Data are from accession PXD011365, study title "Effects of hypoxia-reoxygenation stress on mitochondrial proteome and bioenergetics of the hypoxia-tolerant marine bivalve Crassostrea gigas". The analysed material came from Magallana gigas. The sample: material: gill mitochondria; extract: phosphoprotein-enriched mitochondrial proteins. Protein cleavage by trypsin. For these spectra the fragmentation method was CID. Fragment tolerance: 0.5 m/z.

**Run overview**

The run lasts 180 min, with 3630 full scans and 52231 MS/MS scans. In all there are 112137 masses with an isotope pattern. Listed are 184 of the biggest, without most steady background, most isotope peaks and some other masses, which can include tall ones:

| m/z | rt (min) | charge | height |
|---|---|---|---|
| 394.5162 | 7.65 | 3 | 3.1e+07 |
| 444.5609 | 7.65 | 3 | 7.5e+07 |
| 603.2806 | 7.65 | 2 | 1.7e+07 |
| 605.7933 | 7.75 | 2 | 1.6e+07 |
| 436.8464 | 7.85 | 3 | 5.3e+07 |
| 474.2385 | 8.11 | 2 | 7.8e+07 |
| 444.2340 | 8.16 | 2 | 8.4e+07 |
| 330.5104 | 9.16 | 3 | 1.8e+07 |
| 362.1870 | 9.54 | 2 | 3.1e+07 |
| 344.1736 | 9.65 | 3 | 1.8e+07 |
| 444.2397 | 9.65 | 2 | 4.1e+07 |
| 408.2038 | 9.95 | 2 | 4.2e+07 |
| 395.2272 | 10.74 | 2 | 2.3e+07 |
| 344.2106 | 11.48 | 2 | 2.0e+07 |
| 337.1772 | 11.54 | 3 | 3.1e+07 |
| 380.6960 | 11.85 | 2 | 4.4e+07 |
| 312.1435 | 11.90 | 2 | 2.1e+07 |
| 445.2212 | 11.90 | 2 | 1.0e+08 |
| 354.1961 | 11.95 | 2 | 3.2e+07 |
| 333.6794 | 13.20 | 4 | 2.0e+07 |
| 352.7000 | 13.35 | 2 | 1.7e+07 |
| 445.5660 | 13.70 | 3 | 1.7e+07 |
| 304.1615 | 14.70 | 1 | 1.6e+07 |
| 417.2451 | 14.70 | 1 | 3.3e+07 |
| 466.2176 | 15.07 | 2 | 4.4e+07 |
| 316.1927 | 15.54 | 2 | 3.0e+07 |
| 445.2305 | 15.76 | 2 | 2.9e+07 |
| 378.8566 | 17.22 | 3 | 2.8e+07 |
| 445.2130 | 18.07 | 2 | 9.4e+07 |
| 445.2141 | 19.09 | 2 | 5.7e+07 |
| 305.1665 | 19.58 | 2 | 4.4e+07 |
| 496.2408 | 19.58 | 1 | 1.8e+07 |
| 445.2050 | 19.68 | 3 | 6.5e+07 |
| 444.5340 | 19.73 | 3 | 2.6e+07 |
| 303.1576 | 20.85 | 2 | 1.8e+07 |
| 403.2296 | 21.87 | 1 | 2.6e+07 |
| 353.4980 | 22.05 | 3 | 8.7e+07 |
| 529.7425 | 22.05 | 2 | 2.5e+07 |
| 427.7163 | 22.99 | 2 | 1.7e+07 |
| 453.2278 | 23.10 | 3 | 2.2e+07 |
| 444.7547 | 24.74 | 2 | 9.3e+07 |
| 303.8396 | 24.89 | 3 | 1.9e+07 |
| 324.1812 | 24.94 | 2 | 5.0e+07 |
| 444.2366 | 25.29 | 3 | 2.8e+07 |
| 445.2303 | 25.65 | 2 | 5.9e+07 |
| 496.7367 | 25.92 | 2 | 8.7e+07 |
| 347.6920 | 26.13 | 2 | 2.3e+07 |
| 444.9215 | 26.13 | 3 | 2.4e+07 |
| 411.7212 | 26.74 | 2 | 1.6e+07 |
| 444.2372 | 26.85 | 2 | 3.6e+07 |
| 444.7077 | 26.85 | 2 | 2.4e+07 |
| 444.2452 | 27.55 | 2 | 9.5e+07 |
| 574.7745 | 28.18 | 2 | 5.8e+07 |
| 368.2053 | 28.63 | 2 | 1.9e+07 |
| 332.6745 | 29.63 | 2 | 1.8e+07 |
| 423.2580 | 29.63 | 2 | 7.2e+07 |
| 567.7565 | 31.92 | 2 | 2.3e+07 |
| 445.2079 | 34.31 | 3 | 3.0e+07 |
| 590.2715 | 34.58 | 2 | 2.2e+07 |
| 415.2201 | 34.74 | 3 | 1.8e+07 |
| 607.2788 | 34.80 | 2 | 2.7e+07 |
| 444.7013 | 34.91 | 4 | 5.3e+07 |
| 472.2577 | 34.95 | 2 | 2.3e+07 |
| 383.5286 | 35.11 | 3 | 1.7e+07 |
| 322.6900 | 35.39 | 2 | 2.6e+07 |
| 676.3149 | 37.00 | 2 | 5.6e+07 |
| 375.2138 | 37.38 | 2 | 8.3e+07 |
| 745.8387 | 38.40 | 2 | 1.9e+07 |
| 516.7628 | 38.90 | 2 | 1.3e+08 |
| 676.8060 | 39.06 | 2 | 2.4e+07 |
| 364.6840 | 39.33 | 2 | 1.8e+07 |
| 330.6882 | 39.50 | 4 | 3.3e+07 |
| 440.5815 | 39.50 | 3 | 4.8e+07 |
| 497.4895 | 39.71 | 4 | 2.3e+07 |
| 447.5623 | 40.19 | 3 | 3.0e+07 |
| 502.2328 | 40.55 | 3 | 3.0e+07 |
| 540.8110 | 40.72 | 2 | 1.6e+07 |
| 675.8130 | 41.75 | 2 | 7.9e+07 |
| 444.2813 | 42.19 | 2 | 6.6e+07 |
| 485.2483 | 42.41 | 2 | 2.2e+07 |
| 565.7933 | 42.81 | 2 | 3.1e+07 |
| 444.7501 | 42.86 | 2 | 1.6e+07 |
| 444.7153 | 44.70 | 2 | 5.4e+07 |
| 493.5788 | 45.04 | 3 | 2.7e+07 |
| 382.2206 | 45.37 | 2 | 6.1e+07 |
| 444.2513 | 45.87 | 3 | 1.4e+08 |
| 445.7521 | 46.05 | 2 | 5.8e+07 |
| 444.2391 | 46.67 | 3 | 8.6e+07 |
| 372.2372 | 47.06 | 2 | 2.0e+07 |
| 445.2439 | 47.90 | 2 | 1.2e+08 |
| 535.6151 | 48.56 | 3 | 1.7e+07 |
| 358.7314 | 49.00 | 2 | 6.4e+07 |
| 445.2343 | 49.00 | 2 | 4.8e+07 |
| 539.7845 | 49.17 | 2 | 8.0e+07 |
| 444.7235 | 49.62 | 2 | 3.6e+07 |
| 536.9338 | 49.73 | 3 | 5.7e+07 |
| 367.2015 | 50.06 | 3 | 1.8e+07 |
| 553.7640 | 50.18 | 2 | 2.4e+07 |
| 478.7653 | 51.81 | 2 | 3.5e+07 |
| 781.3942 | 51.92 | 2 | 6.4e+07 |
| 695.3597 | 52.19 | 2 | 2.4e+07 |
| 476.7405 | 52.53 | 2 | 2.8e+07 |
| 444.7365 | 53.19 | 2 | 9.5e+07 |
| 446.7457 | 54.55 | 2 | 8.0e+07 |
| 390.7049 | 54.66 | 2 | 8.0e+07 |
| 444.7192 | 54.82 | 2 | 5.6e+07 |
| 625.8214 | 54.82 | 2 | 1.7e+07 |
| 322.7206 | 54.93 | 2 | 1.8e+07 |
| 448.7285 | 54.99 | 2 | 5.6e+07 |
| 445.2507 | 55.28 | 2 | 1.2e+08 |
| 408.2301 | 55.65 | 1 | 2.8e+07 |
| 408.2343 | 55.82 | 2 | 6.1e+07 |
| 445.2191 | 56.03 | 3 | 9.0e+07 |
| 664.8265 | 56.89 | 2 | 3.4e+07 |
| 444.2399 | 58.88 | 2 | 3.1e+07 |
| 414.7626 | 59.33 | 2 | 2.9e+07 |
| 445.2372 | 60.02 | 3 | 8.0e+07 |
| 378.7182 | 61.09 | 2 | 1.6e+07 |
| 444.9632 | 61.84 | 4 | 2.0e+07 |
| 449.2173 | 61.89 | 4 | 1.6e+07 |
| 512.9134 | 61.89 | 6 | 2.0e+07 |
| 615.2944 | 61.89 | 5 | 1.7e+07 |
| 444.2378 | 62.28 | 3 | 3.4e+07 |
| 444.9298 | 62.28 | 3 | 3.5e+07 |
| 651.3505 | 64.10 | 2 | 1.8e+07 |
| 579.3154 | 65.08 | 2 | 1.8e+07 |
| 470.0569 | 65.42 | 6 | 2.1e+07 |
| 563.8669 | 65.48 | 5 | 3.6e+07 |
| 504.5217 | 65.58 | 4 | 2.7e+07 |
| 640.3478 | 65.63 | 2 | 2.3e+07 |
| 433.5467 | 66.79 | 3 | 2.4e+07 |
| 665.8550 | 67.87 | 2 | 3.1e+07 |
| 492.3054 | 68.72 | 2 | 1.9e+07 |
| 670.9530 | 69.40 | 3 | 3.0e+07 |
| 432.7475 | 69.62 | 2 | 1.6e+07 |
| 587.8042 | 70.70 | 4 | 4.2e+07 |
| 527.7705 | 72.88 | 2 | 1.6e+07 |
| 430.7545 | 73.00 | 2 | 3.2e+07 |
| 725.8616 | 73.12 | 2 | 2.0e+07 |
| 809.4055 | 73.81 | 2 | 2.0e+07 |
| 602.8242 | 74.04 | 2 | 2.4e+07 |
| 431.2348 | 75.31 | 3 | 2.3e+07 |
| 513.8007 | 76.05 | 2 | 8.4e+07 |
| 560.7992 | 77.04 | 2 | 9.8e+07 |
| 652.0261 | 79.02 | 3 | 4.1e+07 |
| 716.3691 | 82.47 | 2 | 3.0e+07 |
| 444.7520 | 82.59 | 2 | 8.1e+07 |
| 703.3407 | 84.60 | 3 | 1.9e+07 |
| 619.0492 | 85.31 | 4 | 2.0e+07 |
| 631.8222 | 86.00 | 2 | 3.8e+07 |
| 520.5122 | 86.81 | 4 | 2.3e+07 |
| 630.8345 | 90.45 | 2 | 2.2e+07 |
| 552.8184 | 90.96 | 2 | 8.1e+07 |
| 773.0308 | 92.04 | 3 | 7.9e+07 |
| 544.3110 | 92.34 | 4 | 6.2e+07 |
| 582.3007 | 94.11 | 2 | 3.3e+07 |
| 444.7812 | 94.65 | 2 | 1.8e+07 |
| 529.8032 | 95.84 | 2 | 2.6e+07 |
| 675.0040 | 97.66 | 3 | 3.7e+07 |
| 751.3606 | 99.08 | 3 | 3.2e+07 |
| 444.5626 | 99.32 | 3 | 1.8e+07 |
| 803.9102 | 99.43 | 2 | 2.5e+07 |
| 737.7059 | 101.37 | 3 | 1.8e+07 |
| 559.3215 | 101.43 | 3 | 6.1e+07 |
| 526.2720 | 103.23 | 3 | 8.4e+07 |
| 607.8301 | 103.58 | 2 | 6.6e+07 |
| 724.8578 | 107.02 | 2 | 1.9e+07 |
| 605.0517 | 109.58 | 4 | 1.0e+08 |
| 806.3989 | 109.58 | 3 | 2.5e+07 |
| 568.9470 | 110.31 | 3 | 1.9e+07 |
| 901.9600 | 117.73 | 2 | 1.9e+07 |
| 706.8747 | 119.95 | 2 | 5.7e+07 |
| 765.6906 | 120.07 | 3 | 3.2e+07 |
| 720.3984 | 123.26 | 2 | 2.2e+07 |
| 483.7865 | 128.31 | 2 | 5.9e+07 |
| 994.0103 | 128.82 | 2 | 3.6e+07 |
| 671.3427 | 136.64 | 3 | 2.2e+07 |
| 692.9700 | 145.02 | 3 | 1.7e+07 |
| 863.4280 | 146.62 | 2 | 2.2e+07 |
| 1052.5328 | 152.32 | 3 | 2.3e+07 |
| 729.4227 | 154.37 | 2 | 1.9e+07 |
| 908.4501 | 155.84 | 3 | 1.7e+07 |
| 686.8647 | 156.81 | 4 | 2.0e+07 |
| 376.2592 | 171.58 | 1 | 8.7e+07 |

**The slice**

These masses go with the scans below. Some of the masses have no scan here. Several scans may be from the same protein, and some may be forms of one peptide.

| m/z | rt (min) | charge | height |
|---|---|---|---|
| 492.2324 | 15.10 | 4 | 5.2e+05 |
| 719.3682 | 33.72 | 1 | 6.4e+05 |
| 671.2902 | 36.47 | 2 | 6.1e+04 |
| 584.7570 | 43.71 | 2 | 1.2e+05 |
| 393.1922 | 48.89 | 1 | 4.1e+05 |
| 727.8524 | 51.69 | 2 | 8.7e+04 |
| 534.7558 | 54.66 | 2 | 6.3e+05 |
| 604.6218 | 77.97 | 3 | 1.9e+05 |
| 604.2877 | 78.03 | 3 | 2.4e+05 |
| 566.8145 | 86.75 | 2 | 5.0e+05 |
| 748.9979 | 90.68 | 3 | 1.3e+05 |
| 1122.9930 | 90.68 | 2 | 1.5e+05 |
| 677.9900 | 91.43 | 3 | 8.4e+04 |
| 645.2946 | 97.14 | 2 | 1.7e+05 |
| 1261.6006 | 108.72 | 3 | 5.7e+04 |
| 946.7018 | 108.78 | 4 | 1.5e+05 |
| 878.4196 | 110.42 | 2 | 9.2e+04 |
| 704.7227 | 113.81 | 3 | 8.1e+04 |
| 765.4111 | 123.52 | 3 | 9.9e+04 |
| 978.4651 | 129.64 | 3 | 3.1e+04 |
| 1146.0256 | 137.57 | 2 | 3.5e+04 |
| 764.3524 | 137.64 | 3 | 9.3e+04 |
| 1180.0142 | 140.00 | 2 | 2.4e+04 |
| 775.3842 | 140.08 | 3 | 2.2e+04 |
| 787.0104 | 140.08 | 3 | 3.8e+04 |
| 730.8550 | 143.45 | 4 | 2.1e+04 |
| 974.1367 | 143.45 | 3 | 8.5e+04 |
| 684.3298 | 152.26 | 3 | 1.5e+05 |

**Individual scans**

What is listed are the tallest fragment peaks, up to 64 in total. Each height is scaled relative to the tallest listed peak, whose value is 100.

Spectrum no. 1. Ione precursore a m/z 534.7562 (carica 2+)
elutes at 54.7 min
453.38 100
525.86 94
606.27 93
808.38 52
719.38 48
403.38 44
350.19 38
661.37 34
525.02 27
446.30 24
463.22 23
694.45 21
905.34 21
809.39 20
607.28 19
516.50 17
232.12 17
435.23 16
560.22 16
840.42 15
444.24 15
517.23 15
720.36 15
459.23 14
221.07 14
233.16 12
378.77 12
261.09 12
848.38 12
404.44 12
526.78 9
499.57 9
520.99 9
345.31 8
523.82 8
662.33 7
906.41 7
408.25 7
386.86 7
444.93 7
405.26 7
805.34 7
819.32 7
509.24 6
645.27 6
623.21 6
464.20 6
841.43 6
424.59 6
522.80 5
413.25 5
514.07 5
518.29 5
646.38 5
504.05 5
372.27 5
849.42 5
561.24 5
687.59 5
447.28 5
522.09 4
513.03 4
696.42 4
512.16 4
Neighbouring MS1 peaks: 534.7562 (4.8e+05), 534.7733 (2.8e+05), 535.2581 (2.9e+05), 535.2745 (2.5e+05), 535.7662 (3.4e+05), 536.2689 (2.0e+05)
Fragment matches: 232.12: y2 +GR, 345.31: y3 +I, 446.30: y4 +T, 606.27: y5 +C(+57.02), 719.38: y6 +I, 848.38: y7 +E, 905.34: y8 +G, 453.38: y8(2+), 221.07: b2 +YG, 350.19: b3 +E, 463.22: b4 +I, 623.21: b5 +C(+57.02), 819.32: b7-H2O, 435.23: a4, 525.86: precursor-H2O(2+), 447.28: y4+i, 464.20: b4+i, 607.28: y5+i, 720.36: y6+i, 849.42: y7+i, 906.41: y8+i
Proposed peptide: YGEIC(+57.02)TIGR
Chance of being right: 0.90

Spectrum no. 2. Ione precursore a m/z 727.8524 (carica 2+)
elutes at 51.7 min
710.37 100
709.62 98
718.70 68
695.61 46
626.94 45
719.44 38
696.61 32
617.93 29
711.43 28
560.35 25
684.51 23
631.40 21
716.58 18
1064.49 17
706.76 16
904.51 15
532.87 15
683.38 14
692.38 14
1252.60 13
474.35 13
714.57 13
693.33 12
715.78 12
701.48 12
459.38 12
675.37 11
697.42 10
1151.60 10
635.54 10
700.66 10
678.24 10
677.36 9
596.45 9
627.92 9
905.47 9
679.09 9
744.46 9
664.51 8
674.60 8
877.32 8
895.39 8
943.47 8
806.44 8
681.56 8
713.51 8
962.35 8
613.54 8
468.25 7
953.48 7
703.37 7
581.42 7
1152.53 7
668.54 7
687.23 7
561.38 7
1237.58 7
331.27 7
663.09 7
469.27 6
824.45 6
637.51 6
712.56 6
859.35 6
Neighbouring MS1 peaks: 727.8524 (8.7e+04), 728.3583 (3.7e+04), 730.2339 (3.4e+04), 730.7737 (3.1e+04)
Fragment matches: 331.27: y3 +LAK, 459.38: y4 +Q, 560.35: y5 +T, 631.40: y6 +A, 744.46: y7 +L, 904.51: y8 +C(+57.02), 1064.49: y9 +C(+57.02), 532.87: y9(2+), 1151.60: y10 +S, 1252.60: y11 +T, 626.94: y11(2+), 677.36: y12(2+) +T, 824.45: b7, 895.39: b8 +A, 1237.58: b11 +TQL, 877.32: b8-H2O, 718.70: precursor-H2O(2+), 561.38: y5+i, 905.47: y8+i, 1152.53: y10+i
Proposed peptide: TTTSC(+57.02)C(+57.02)LATQLAK
Chance of being right: 0.99

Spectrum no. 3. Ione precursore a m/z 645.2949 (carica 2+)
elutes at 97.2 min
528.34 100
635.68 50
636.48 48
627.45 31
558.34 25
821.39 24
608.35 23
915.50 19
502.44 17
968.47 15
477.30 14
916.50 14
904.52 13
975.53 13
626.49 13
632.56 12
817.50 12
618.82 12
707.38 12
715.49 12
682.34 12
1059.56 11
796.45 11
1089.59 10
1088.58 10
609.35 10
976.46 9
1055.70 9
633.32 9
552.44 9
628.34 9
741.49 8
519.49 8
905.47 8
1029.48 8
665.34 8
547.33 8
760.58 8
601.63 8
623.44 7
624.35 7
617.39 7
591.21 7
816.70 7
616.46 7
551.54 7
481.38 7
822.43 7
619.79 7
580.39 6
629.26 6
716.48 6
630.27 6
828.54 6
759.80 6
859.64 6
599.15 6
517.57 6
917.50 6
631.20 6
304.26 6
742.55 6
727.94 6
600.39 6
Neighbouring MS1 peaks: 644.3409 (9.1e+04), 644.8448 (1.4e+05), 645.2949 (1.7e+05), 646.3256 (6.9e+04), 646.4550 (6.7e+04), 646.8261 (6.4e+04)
Fragment matches: 477.30: y4, 608.35: y5 +M, 707.38: y6 +V, 821.39: y7 +N, 968.47: y8 +F, 558.34: y9(2+) +F, 682.34: b6, 1029.48: b9 +MTD, 591.21: y5-NH3, 304.26: b3-H2O, 665.34: b6-NH3, 796.45: b7-NH3, 609.35: y5+i, 822.43: y7+i
Proposed peptide: SSFFNVMTDNK
Chance of being right: 0.99

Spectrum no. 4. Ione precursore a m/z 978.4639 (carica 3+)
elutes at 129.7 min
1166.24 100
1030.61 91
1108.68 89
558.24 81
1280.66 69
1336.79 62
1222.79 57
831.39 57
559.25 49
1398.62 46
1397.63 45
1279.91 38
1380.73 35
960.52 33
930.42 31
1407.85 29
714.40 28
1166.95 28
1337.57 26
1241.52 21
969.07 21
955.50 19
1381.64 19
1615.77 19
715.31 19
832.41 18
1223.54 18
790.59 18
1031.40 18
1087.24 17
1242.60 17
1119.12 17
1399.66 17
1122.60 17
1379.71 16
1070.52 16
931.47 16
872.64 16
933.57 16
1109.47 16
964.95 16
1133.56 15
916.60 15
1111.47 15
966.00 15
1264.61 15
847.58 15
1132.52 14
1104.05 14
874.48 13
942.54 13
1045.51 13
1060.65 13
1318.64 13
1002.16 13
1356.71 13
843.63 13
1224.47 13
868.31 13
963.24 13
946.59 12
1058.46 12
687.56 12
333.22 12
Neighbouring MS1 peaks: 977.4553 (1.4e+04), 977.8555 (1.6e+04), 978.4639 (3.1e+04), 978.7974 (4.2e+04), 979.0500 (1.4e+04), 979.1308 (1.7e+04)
Fragment matches: 333.22: y2 +WK, 831.39: y7, 930.42: y8 +V, 1045.51: y9 +D, 1132.52: y10 +S, 916.60: y16(2+), 1030.61: y18(2+) +VE, 1108.68: y20(2+) +GV, 1166.24: y21(2+) +D, 1222.79: y22(2+) +L, 1279.91: y23(2+) +D, 1336.79: y24(2+) +L, 874.48: b8, 1356.71: y12-NH3, 955.50: b9-H2O, 687.56: y12(2+) or y18(3+), 832.41: y7+i, 931.47: y8+i
Proposed peptide: C(+71.04)SLDLDGVVEDDEVKLSDVPANSEWK
Chance of being right: 0.85

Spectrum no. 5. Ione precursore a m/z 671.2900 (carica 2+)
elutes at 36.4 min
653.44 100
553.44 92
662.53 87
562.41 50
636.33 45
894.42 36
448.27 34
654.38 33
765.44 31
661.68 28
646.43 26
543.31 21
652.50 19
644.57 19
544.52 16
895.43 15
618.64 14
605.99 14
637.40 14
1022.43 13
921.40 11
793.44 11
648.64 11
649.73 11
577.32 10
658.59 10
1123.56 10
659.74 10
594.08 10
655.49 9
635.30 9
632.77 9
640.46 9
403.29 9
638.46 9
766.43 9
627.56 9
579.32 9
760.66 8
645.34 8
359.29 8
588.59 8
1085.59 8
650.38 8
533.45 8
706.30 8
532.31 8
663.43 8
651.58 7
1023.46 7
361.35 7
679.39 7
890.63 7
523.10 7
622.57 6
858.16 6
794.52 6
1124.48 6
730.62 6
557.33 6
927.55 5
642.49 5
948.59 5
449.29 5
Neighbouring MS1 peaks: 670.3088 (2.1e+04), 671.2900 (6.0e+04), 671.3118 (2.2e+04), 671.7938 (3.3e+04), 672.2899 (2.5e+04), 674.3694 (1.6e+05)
Fragment matches: 361.35: y3 +SVR, 579.32: y5 +MS, 636.33: y6 +G, 765.44: y7 +E, 894.42: y8 +E, 1022.43: y9 +Q, 1123.56: y10 +T, 562.41: y10(2+), 605.99: y11(2+) +S, 577.32: b5, 706.30: b6 +E, 553.44: y10-H2O(2+), 448.27: y4 or b4, 662.53: precursor-H2O(2+), 637.40: y6+i, 766.43: y7+i, 895.43: y8+i, 1023.46: y9+i, 1124.48: y10+i
Proposed peptide: MSTQEEGMSSVR
Chance of being right: 0.99

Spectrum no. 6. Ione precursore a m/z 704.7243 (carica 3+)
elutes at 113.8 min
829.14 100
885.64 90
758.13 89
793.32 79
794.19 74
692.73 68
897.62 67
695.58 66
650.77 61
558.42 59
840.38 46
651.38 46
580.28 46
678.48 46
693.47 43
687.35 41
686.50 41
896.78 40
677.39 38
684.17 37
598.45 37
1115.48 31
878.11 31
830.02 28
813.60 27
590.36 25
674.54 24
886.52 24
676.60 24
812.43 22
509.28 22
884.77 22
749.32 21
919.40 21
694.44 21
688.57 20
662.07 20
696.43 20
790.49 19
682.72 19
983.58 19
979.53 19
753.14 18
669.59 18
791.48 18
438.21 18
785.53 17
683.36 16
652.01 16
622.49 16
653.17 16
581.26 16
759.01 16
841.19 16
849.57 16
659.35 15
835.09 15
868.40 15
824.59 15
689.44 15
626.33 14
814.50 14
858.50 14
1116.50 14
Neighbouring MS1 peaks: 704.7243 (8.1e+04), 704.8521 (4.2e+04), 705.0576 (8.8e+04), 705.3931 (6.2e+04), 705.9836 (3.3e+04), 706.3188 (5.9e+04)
Fragment matches: 590.36: y5, 677.39: y6 +S, 790.49: y7 +L, 919.40: y8 +E, 1115.48: y10 +PV, 558.42: y10(2+), 622.49: y11(2+) +K, 650.77: y12(2+) +G, 758.13: y14(2+) +LT, 793.32: y15(2+) +A, 829.14: y16(2+) +A, 885.64: y17(2+) +L, 598.45: b6, 812.43: b8 +LT, 659.35: y6-H2O, 438.21: b4-H2O, 509.28: b5-H2O, 753.14: b15-H2O(2+), 662.07: b13(2+) or y19(3+), 1116.50: y10+i
Proposed peptide: ENVLAALTGKPVELSSNELK
Chance of being right: 0.99

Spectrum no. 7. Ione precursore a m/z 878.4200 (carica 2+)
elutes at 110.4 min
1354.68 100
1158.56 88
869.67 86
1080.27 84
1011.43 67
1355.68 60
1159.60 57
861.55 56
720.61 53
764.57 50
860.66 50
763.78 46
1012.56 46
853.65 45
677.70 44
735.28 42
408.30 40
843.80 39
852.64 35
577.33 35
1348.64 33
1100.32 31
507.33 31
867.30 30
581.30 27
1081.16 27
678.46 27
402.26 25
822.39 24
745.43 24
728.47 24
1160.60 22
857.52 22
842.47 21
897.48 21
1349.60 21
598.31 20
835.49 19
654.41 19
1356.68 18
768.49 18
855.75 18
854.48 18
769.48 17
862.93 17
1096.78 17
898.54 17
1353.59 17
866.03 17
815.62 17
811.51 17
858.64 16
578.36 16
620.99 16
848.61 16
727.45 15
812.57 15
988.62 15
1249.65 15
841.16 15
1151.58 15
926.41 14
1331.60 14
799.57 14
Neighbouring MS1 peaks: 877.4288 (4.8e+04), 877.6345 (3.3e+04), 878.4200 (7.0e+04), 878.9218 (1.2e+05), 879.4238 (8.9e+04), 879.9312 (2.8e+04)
Fragment matches: 408.30: y3 +FNK, 507.33: y4 +V, 654.41: y5 +F, 768.49: y6 +N, 897.48: y7 +E, 1011.43: y8 +N, 1158.56: y9 +F, 1354.68: y11 +PV, 799.57: y13(2+) +EN, 402.26: b4, 598.31: b6 +PV, 745.43: b7 +F, 1249.65: b11, 1348.64: b12 +V, 581.30: b6-NH3, 727.45: b7-H2O, 842.47: b8-NH3, 1331.60: b12-NH3, 869.67: precursor-H2O(2+), 1012.56: y8+i, 1159.60: y9+i, 1349.60: b12+i, 1355.68: y11+i
Proposed peptide: TGENPVFNENFVFNK
Chance of being right: 0.99

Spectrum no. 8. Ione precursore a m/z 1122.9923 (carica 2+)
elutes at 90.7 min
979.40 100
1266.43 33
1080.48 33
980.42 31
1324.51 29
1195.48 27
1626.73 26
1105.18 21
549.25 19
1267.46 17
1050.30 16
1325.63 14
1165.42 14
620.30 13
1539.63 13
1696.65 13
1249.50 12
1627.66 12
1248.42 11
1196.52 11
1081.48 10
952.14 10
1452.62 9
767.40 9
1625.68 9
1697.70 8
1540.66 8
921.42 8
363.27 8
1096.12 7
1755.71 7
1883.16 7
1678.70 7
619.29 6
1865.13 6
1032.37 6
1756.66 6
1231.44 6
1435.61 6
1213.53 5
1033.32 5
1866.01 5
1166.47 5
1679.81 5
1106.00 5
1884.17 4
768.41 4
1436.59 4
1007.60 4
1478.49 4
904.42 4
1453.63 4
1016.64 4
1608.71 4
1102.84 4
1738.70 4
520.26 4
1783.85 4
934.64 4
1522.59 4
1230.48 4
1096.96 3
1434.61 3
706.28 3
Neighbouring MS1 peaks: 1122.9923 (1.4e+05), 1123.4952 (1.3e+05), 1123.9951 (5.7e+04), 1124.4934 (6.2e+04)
Fragment matches: 363.27: y3 +ESK, 549.25: y5 +SV, 620.30: y6 +A, 767.40: y7 +F, 979.40: y9 +PD, 1080.48: y10 +T, 1195.48: y11 +D, 1324.51: y12 +E, 1452.62: y13 +Q, 1539.63: y14 +S, 1626.73: y15 +S, 952.14: y17(2+) +FE, 1016.64: y18(2+) +E, 619.29: b5, 706.28: b6 +S, 921.42: b8 +SQ, 1050.30: b9 +E, 1165.42: b10 +D, 1266.43: b11 +T, 1478.49: b13 +PD, 1625.68: b14 +F, 1696.65: b15 +A, 1783.85: b16 +S, 1434.61: y13-H2O, 1435.61: y13-NH3, 1522.59: y14-NH3, 1738.70: y16-NH3, 904.42: b8-NH3, 1032.37: b9-H2O, 1248.42: b11-H2O, 1249.50: b11-NH3, 1678.70: b15-H2O, 768.41: y7+i, 980.42: y9+i, 1081.48: y10+i, 1166.47: b10+i, 1196.52: y11+i, 1267.46: b11+i, 1325.63: y12+i, 1436.59: y13-NH3+i, 1453.63: y13+i, 1540.66: y14+i, 1627.66: y15+i, 1679.81: b15-H2O+i, 1697.70: b15+i
Proposed peptide: VNEFESSQEDTPDFASVESK
Chance of being right: 0.99

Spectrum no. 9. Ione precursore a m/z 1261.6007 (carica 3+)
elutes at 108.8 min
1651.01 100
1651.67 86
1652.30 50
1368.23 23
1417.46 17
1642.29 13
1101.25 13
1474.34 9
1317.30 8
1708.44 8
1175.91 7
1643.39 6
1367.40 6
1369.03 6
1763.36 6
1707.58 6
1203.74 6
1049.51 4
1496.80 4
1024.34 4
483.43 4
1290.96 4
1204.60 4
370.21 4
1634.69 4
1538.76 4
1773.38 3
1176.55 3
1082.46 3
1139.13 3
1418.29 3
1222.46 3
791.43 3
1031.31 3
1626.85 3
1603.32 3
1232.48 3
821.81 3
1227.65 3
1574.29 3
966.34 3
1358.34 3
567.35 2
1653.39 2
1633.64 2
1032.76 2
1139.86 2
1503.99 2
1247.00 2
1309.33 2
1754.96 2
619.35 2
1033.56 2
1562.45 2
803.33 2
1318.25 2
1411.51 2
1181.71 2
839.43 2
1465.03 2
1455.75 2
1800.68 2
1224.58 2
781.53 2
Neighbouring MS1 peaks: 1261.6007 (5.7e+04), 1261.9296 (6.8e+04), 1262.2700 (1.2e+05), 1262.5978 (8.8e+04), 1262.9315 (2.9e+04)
Fragment matches: 619.35: y6, 791.43: y8 +AT, 1222.46: y13, 966.34: y19(2+), 1139.13: y22(2+) +DDD, 1203.74: y23(2+) +E, 1317.30: y25(2+) +LN, 1417.46: y27(2+) +VT, 1651.01: y31(2+), 1101.25: y31(3+), 1707.58: y32(2+) +I, 370.21: b3 +LQQ, 483.43: b4 +I, 1049.51: b9, 1368.23: b24(2+), 1496.80: b27(2+) +SAV, 1754.96: b32(2+)
Proposed peptide: LQQIPQEIVTLNEDDDEQLSHDSSSAVATTNEAGK
Chance of being right: 0.99

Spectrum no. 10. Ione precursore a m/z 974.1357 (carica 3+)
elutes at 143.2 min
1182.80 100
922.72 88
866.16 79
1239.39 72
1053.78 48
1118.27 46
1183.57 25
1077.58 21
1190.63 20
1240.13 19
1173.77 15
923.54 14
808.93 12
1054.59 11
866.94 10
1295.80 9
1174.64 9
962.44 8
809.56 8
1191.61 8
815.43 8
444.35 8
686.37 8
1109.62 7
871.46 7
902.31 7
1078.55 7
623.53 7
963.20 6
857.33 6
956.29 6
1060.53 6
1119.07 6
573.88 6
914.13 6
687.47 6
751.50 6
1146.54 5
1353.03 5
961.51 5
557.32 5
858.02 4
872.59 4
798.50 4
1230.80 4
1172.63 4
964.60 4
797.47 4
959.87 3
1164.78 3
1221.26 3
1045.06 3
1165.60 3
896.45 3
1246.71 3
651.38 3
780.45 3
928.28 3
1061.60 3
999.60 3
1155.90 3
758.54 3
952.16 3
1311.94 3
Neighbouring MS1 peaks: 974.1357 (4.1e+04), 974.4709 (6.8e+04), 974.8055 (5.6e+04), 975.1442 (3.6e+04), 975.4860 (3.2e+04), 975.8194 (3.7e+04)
Fragment matches: 871.46: y9, 999.60: y10 +Q, 1146.54: y11 +F, 751.50: y15(2+), 808.93: y16(2+) +D, 866.16: y17(2+) +N, 922.72: y18(2+) +L, 1053.78: y20(2+) +YV, 1118.27: y21(2+) +E, 1182.80: y22(2+) +E, 1239.39: y23(2+) +L, 1295.80: y24(2+) +L, 444.35: b4, 557.32: b5 +L, 686.37: b6 +E, 815.43: b7 +E, 1077.58: b9 +YV, 1190.63: b10 +L, 1173.77: y22-H2O(2+), 1060.53: b9-NH3, 1172.63: b10-H2O, 872.59: y9+i, 1061.60: b9-NH3+i, 1078.55: b9+i, 1191.61: b10+i
Proposed peptide: DTNLLEEYVLNDQGAVFQGSSDHIGAK
Chance of being right: 0.99

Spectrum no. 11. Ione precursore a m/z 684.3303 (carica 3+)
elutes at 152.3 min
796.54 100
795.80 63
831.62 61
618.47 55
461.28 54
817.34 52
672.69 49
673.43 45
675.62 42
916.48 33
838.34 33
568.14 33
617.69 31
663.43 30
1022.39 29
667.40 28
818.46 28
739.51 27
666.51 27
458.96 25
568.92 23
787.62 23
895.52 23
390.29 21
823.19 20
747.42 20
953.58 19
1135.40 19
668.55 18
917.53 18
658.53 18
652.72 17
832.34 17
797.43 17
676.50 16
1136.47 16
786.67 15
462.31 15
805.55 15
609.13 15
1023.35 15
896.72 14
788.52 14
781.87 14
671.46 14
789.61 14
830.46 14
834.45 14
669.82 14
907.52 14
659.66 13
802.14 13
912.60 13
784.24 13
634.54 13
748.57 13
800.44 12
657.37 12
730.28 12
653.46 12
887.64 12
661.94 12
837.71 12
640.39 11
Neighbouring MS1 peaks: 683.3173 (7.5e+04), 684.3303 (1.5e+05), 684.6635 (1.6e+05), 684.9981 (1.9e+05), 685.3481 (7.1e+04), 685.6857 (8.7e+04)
Fragment matches: 390.29: y3 +QDK, 461.28: y4 +A, 817.34: y7 +ENL, 916.48: y8 +V, 458.96: y8(2+), 652.72: y11(2+) +C(+57.02)DI, 838.34: y14(2+) +EQL, 747.42: b6, 1022.39: b8 +C(+57.02)D, 568.14: b9(2+) +I, 617.69: b10(2+) +V, 739.51: b12(2+) +EN, 795.80: b13(2+) +L, 831.62: b14(2+) +A, 895.52: b15(2+) +Q, 673.43: b11-H2O(2+), 462.31: y4+i, 818.46: y7+i, 917.53: y8+i, 1023.35: b8+i
Proposed peptide: QFTEQLC(+57.02)DIVENLAQDK
Chance of being right: 0.99

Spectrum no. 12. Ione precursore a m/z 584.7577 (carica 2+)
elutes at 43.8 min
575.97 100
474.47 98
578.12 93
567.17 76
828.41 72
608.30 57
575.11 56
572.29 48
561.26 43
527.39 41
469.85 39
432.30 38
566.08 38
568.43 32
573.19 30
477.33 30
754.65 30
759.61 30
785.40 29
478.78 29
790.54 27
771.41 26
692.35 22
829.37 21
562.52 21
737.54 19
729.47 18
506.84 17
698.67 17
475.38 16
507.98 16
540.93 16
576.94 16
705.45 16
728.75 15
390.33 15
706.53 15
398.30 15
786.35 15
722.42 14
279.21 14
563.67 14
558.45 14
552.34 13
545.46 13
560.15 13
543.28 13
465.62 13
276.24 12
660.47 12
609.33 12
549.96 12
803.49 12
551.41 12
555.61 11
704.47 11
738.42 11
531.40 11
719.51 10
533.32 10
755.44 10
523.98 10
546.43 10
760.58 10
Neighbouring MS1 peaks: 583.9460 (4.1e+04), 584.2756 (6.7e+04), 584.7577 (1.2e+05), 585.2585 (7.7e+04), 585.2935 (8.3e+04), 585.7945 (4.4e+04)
Fragment matches: 390.33: y4, 477.33: y5 +S, 608.30: y6 +M, 771.41: y7 +Y, 828.41: y8 +G, 478.78: y9(2+) +Q, 527.39: y10(2+) +P, 398.30: b4, 561.26: b5 +Y, 692.35: b6 +M, 543.28: b5-H2O, 575.97: precursor-H2O(2+), 609.33: y6+i, 829.37: y8+i
Proposed peptide: DPQGYMSASGR
Chance of being right: 0.99

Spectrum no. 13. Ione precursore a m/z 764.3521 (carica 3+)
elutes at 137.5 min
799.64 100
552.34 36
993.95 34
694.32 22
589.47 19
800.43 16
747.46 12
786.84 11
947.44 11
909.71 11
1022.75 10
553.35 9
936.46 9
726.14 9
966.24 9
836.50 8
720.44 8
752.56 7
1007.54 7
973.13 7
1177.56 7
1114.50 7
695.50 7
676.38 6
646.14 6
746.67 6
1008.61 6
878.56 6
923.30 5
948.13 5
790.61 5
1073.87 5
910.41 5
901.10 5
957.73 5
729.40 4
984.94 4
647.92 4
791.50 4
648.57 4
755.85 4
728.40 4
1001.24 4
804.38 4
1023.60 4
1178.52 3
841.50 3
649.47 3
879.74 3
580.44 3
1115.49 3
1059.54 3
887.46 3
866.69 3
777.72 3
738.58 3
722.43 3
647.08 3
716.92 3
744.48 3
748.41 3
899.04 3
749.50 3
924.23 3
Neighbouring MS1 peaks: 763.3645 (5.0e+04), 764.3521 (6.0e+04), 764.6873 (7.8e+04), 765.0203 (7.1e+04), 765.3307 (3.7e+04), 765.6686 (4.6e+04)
Fragment matches: 720.44: y6, 1177.56: y10, 589.47: y10(2+), 726.14: y12(2+) +C(+57.02)L, 799.64: y13(2+) +F, 909.71: y15(2+) +GY, 966.24: y16(2+) +L, 1022.75: y17(2+) +I, 694.32: b6, 841.50: b7 +F, 1114.50: b9 +C(+57.02)L, 786.84: b13(2+), 695.50: b6+i, 1115.49: b9+i, 1178.52: y10+i
Proposed peptide: SC(+57.02)ILGYFC(+57.02)LPC(+57.02)TVC(+57.02)NVATR
Chance of being right: 0.90

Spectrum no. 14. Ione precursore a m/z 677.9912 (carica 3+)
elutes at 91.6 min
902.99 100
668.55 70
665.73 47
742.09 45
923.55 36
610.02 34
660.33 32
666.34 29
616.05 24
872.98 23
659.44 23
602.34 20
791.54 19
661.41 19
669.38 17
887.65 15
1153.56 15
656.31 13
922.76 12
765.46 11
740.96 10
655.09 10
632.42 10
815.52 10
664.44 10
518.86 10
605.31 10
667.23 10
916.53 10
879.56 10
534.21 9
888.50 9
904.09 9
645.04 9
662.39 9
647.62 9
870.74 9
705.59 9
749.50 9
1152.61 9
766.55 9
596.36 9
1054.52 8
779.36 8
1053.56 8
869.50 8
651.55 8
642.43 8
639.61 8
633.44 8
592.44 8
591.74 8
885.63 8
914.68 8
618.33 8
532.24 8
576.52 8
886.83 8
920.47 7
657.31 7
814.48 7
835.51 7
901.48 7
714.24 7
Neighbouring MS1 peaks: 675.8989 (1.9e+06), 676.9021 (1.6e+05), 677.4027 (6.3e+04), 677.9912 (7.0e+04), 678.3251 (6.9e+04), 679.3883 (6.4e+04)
Fragment matches: 534.21: y4, 605.31: y5 +A, 779.36: y6 +C(+71.04), 518.86: y8(2+) +EQ, 742.09: y12(2+), 791.54: y13(2+) +V, 872.98: y14(2+) +Y, 923.55: y15(2+) +T, 714.24: b12(2+), 815.52: b14(2+) +AM, 532.24: b5-H2O, 618.33: b11-H2O(2+), 920.47: b16-H2O(2+)
Proposed peptide: GETYVPHLVEQC(+71.04)AMEVR
Chance of being right: 0.75

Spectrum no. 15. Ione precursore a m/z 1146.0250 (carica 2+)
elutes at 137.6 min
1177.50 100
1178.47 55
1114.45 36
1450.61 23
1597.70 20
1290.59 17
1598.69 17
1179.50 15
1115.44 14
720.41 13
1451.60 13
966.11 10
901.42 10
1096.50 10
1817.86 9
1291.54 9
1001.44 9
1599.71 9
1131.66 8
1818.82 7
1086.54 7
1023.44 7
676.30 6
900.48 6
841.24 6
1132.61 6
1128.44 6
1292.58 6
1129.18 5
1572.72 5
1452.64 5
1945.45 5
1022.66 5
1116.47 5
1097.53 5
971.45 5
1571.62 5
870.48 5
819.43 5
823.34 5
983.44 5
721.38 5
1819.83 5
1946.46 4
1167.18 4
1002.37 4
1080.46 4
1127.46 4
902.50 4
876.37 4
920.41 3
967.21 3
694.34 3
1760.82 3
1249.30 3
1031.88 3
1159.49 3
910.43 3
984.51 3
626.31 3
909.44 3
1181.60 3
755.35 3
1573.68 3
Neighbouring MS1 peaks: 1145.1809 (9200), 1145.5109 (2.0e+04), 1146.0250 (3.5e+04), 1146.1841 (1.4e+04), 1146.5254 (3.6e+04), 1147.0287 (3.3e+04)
Same neutral mass as scan 13, in a different charge state and at about the same time. The peaks in common include that scan's b6, b7, b9, y6, y10, y15(2+), y16(2+) and y17(2+).
Fragment matches: 720.41: y6, 819.43: y7 +V, 920.41: y8 +T, 1080.46: y9 +C(+57.02), 1177.50: y10 +P, 1290.59: y11 +L, 1450.61: y12 +C(+57.02), 1597.70: y13 +F, 1760.82: y14 +Y, 1817.86: y15 +G, 909.44: y15(2+), 966.11: y16(2+) +L, 1022.66: y17(2+) +I, 694.34: b6, 841.24: b7 +F, 1001.44: b8 +C(+57.02), 1114.45: b9 +L, 1571.62: b13, 1159.49: y10-H2O, 676.30: b6-H2O, 823.34: b7-H2O, 983.44: b8-H2O, 1096.50: b9-H2O, 1086.54: a9, 721.38: y6+i, 984.51: b8-H2O+i, 1002.37: b8+i, 1097.53: b9-H2O+i, 1115.44: b9+i, 1178.47: y10+i, 1291.54: y11+i, 1451.60: y12+i, 1572.72: b13+i, 1598.69: y13+i, 1818.82: y15+i
Proposed peptide: SC(+57.02)ILGYFC(+57.02)LPC(+57.02)TVC(+57.02)NVATR
Chance of being right: 0.99

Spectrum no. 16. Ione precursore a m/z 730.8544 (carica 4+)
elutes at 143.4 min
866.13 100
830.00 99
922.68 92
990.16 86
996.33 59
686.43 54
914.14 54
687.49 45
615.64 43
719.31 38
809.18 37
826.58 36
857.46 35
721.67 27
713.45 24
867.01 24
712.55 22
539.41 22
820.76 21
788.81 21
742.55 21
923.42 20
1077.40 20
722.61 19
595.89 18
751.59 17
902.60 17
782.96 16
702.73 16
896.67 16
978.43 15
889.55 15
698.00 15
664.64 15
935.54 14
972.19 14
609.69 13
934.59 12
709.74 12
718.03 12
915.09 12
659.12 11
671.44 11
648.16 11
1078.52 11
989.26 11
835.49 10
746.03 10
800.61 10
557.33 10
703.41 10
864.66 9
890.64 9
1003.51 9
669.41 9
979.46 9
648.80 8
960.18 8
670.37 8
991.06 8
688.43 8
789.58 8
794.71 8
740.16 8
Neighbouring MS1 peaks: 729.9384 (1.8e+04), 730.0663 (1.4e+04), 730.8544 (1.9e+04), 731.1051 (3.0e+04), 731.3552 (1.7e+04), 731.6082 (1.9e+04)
Same neutral mass as scan 10, at another charge and at about the same time. The peaks in common include scan 10's b5, b6, b9, y15(2+), y16(2+), y17(2+) and y18(2+).
Fragment matches: 659.12: y13(2+), 751.59: y15(2+) +QG, 809.18: y16(2+) +D, 866.13: y17(2+) +N, 922.68: y18(2+) +L, 615.64: y18(3+), 972.19: y19(2+) +V, 826.58: y23(3+), 557.33: b5, 686.43: b6 +E, 978.43: b8 +EY, 1077.40: b9 +V, 979.46: b8+i, 1078.52: b9+i
Proposed peptide: DTNLLEEYVLNDQGAVFQGSSDHIGAK
Chance of being right: 0.99

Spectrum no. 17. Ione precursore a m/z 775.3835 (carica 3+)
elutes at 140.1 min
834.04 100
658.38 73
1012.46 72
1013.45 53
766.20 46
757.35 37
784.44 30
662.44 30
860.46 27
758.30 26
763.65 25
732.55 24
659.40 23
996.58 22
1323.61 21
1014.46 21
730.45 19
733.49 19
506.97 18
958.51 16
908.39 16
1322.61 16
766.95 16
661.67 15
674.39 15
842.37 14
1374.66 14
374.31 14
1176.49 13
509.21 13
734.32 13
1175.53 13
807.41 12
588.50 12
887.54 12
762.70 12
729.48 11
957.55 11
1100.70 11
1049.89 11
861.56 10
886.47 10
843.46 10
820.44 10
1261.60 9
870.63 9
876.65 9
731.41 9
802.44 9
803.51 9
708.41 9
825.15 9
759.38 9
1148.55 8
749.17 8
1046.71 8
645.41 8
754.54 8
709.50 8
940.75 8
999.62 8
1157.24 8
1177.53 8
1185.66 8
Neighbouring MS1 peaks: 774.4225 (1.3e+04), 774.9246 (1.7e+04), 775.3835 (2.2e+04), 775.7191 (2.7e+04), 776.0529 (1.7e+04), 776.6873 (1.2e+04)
Fragment matches: 658.38: y6, 757.35: y7 +V, 886.47: y8 +E, 674.39: b6, 860.46: b8 +SV, 784.44: b14(2+), 834.04: b15(2+) +V, 996.58: b18(2+) or y9-H2O, 659.40: y6+i, 861.56: b8+i
Proposed peptide: VGLEQFSVTFDSQEVPDITGR
Chance of being right: 0.90

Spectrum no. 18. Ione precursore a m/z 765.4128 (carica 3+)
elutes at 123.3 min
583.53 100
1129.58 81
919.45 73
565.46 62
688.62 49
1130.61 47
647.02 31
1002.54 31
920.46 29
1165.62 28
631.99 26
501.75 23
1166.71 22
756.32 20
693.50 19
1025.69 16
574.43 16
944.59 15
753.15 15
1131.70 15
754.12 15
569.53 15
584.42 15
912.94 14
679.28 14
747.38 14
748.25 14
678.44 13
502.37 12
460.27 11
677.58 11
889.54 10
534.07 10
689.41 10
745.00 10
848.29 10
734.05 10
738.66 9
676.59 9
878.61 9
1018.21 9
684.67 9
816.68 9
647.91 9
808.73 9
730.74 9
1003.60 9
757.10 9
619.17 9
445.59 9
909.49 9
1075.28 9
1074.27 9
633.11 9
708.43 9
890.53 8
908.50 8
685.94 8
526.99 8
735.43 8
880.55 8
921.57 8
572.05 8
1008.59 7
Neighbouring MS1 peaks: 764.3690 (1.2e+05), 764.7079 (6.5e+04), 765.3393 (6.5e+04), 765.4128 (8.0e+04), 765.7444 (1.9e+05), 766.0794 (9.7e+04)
Fragment matches: 919.45: y8, 1129.58: y10 +PI, 565.46: y10(2+), 647.02: y11(2+) +Y, 753.15: y13(2+) +VL, 889.54: b9, 1002.54: b10 +L, 501.75: b10(2+), 1165.62: b11 +Y, 583.53: b11(2+), 631.99: b12(2+) +P, 688.62: b13(2+) +I, 1008.59: b19-H2O(2+), 920.46: y8+i, 1003.60: b10+i, 1130.61: y10+i, 1166.71: b11+i
Proposed peptide: SLGHVQPAVLYPIPDFDALNK
Chance of being right: 0.90

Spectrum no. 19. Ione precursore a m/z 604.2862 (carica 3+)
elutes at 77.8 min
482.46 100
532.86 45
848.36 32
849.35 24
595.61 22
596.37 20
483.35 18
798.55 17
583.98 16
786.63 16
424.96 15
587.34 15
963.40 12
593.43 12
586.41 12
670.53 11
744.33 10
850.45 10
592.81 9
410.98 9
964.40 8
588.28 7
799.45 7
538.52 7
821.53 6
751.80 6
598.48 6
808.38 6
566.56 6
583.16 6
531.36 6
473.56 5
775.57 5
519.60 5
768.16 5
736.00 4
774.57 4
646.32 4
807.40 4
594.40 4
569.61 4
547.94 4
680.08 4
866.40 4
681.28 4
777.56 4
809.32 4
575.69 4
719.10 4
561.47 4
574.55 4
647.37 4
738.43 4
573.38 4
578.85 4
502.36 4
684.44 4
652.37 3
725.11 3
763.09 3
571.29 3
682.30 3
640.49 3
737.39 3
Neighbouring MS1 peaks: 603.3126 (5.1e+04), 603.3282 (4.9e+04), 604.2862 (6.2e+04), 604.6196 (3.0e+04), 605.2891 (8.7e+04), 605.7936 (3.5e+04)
Fragment matches: 531.36: y4, 646.32: y5 +D, 866.40: y7 +GY, 963.40: y8 +P, 482.46: y8(2+), 848.36: b7, 964.40: y8+i
Proposed peptide: FDNRFPAPGYDENIR
Chance of being right: 0.90

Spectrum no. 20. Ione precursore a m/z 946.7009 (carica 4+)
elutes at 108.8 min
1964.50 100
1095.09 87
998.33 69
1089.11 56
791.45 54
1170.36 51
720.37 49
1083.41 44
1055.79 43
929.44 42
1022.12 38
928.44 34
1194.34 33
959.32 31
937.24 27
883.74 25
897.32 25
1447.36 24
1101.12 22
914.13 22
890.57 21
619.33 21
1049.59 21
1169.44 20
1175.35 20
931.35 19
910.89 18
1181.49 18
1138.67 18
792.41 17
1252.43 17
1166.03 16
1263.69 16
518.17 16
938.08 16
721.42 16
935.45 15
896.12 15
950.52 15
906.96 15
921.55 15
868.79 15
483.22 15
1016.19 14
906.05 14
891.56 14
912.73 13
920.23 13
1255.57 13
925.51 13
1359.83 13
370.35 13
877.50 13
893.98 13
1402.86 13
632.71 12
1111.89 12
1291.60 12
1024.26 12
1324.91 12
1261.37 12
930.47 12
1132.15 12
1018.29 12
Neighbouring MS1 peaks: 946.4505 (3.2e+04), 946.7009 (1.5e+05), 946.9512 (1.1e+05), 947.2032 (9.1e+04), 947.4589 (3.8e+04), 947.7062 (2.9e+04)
Fragment matches: 518.17: y5, 619.33: y6 +T, 720.37: y7 +T, 791.45: y8 +A, 890.57: y9 +V, 1024.26: y20(2+), 1101.12: y31(3+), 1181.49: y33(3+) +QI, 370.35: b3 +LQQ, 483.22: b4 +I, 950.52: b8, 1049.59: b9 +V, 1263.69: b11 +TL, 1111.89: b19(2+), 1324.91: b23(2+), 1447.36: b26(2+) +SSA, 1402.86: b25-H2O(2+), 721.42: y7+i, 792.41: y8+i, 891.56: y9+i
Proposed peptide: LQQIPQEIVTLNEDDDEQLSHDSSSAVATTNEAGK with an M+1 precursor
Chance of being right: 0.75
Runners-up: LQQIPQEIVTLN(+0.98)EDDDEQLSHDSSSAVATTNEAGK, probability 0.10

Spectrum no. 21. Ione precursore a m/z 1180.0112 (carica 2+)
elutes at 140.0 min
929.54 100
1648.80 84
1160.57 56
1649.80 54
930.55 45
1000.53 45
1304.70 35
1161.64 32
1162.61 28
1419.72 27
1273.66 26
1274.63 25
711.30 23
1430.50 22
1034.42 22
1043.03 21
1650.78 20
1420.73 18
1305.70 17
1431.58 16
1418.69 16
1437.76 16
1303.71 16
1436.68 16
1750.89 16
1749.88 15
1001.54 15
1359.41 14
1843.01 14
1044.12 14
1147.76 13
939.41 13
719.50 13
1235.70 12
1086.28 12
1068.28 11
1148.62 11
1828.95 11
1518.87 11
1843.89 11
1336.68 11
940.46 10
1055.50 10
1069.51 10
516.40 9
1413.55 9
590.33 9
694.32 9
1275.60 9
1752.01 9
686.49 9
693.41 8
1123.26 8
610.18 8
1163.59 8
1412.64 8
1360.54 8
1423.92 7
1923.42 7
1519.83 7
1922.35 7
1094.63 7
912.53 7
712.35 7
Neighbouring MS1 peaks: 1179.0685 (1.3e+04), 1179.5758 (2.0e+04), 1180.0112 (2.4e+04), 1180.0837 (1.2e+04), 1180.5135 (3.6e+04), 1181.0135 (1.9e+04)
Fragment matches: 590.33: y5, 719.50: y6 +E, 929.54: y8 +PI, 1000.53: y9 +A, 1160.57: y10 +C(+57.02), 1273.66: y11 +L, 1436.68: y12 +Y, 1648.80: y14 +PD, 1749.88: y15 +T, 1043.03: y18(2+) +YGD, 1123.26: y19(2+) +C(+57.02), 610.18: b5, 711.30: b6 +T, 1086.28: b9 +PDY, 1359.41: b11 +LC(+57.02), 1430.50: b12 +A, 912.53: y8-NH3, 1418.69: y12-H2O, 1419.72: y12-NH3, 694.32: b6-NH3, 1412.64: b12-H2O, 1413.55: b12-NH3, 712.35: b6+i, 930.55: y8+i, 1001.54: y9+i, 1161.64: y10+i, 1274.63: y11+i, 1360.54: b11+i, 1420.73: y12-NH3+i, 1431.58: b12+i, 1437.76: y12+i, 1649.80: y14+i, 1750.89: y15+i
Proposed peptide: NC(+57.02)YGDTPDYLC(+57.02)APIENMLGR
Chance of being right: 0.99

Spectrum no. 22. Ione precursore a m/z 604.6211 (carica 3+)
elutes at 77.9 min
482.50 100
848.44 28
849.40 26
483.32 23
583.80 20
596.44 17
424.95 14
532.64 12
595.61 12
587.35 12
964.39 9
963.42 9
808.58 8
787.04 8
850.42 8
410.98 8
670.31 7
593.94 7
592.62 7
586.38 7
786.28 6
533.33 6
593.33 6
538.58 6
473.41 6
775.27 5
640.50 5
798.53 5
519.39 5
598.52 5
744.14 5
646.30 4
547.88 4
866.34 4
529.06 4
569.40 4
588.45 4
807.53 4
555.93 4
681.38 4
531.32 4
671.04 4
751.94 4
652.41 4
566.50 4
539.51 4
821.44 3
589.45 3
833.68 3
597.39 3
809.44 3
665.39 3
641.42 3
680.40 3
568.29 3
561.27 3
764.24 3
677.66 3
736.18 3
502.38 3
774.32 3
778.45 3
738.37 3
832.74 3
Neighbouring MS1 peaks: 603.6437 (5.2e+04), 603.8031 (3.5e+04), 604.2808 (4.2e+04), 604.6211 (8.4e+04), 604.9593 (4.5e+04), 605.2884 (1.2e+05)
Fragment matches: 531.32: y4, 646.30: y5 +D, 866.34: y7 +GY, 963.42: y8 +P, 482.50: y8(2+), 533.33: b4, 680.40: b5 +F, 848.44: b7 +PA, 424.95: b7(2+) or y7-H2O(2+)
Proposed peptide: FDNRFPAPGYDENIR with an M+1 precursor
Chance of being right: 0.70
Runners-up: FDN(+0.98)RFPAPGYDENIR, probability 0.25

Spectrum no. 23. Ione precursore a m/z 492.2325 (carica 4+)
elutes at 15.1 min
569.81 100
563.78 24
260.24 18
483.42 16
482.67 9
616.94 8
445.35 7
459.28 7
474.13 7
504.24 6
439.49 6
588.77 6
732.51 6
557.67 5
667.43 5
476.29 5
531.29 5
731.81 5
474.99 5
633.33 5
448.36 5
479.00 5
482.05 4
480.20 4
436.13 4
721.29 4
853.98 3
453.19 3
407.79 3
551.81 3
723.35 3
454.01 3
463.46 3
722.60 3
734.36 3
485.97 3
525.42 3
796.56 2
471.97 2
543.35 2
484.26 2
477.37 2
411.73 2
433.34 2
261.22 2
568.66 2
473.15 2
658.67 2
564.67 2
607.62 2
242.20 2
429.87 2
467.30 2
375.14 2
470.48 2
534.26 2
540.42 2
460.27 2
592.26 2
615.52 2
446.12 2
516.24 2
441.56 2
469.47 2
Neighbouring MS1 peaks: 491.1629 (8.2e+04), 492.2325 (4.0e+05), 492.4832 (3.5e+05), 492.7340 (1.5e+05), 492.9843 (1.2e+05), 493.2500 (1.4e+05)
Fragment matches: 734.36: y6, 667.43: y12(2+), 504.24: b4, 633.33: b5 +E
Proposed peptide: FDKLEWGAEGVGNSDWR
Chance of being right: 0.60

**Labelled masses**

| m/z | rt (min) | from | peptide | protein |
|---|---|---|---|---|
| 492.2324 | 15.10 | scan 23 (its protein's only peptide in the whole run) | FDKLEWGAEGVGNSDWR (uncertain) | Protein kinase domain-containing protein (A0A8W8HR58), if the peptide is right (rests on one peptide) |
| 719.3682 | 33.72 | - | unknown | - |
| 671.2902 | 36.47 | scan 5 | MSTQEEGMSSVR | Synaptotagmin-14 (K1QRG1) |
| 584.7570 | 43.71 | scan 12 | DPQGYMSASGR | Uncharacterized protein (K1Q4I2) |
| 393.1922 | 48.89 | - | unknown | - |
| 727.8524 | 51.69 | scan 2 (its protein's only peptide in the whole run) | TTTSC(+57.02)C(+57.02)LATQLAK | ATPase ASNA1 homolog (A0A8W8K577) (rests on one peptide) |
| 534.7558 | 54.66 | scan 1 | YGEIC(+57.02)TIGR | Uncharacterized protein (K1QW55) |
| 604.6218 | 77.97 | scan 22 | FDNRFPAPGYDENIR with an M+1 precursor (uncertain) | Uncharacterized protein (K1Q4I2) |
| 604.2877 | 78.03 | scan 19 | FDNRFPAPGYDENIR | Uncharacterized protein (K1Q4I2) |
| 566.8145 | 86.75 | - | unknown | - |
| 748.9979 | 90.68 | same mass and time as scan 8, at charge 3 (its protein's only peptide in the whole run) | VNEFESSQEDTPDFASVESK | Mitochondrial assembly of ribosomal large subunit protein 1 (A0A8W8KZU0) (rests on one peptide) |
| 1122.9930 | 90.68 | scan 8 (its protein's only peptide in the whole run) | VNEFESSQEDTPDFASVESK | Mitochondrial assembly of ribosomal large subunit protein 1 (A0A8W8KZU0) (rests on one peptide) |
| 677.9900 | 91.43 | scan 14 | GETYVPHLVEQC(+71.04)AMEVR (uncertain) | protein-glutamine gamma-glutamyltransferase (K1QKI2), if the peptide is right |
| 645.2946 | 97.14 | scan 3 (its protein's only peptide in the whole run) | SSFFNVMTDNK | Glycine receptor subunit alphaZ1 (K1QDN2) (rests on one peptide) |
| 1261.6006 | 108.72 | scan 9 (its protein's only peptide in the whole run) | LQQIPQEIVTLNEDDDEQLSHDSSSAVATTNEAGK | Uncharacterized protein (K1Q446) (rests on one peptide) |
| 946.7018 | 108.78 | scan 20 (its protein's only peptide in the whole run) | LQQIPQEIVTLNEDDDEQLSHDSSSAVATTNEAGK with an M+1 precursor (modification uncertain) | Uncharacterized protein (K1Q446) (rests on one peptide) |
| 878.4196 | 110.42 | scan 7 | TGENPVFNENFVFNK | Synaptotagmin-14 (K1QRG1) |
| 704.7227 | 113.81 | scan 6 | ENVLAALTGKPVELSSNELK | Uncharacterized protein (A0A8W8KKI2) |
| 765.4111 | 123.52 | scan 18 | SLGHVQPAVLYPIPDFDALNK | Alpha-1,3/1,6-mannosyltransferase ALG2 (K1PCW5) |
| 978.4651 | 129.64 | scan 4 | C(+71.04)SLDLDGVVEDDEVKLSDVPANSEWK | protein-glutamine gamma-glutamyltransferase (K1QKI2) |
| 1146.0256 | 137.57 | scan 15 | SC(+57.02)ILGYFC(+57.02)LPC(+57.02)TVC(+57.02)NVATR | Kinesin-like protein (K1QVV2) |
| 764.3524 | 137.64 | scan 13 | SC(+57.02)ILGYFC(+57.02)LPC(+57.02)TVC(+57.02)NVATR | Kinesin-like protein (K1QVV2) |
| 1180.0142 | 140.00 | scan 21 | NC(+57.02)YGDTPDYLC(+57.02)APIENMLGR | Uncharacterized protein (K1QW55) |
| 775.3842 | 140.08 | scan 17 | VGLEQFSVTFDSQEVPDITGR | protein-glutamine gamma-glutamyltransferase (K1QKI2) |
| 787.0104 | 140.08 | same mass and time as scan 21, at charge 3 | NC(+57.02)YGDTPDYLC(+57.02)APIENMLGR | Uncharacterized protein (K1QW55) |
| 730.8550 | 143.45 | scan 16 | DTNLLEEYVLNDQGAVFQGSSDHIGAK | protein-glutamine gamma-glutamyltransferase (K1QKI2) |
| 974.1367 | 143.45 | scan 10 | DTNLLEEYVLNDQGAVFQGSSDHIGAK | protein-glutamine gamma-glutamyltransferase (K1QKI2) |
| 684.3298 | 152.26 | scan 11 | QFTEQLC(+57.02)DIVENLAQDK | Alpha-1,3/1,6-mannosyltransferase ALG2 (K1PCW5) |

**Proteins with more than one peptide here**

- Scans 1 and 21: 2 peptides of Uncharacterized protein (CGI_10024915, K1QW55, Magallana gigas). These scans cover residues 3-31 of its 160 residues.
- Scans 4, 10, 16 and 17: 3 peptides of protein-glutamine gamma-glutamyltransferase (CGI_10009854, K1QKI2, Magallana gigas). These scans cover residues 318-344, 845-865 and 1623-1648 of its 1685 residues. Scan 14 may belong here too.
- Scans 5 and 7: 2 peptides of Synaptotagmin-14 (CGI_10006288, K1QRG1, Magallana gigas). These scans cover residues 209-220 and 310-324 of its 547 residues.
- Scans 11 and 18: 2 peptides of Alpha-1,3/1,6-mannosyltransferase ALG2 (CGI_10003533, K1PCW5, Magallana gigas). These scans cover residues 175-195 and 383-399 of its 426 residues.
- Scans 12, 19 and 22: 2 peptides of Uncharacterized protein (CGI_10013935, K1Q4I2, Magallana gigas). These scans cover residues 294-319 of its 722 residues.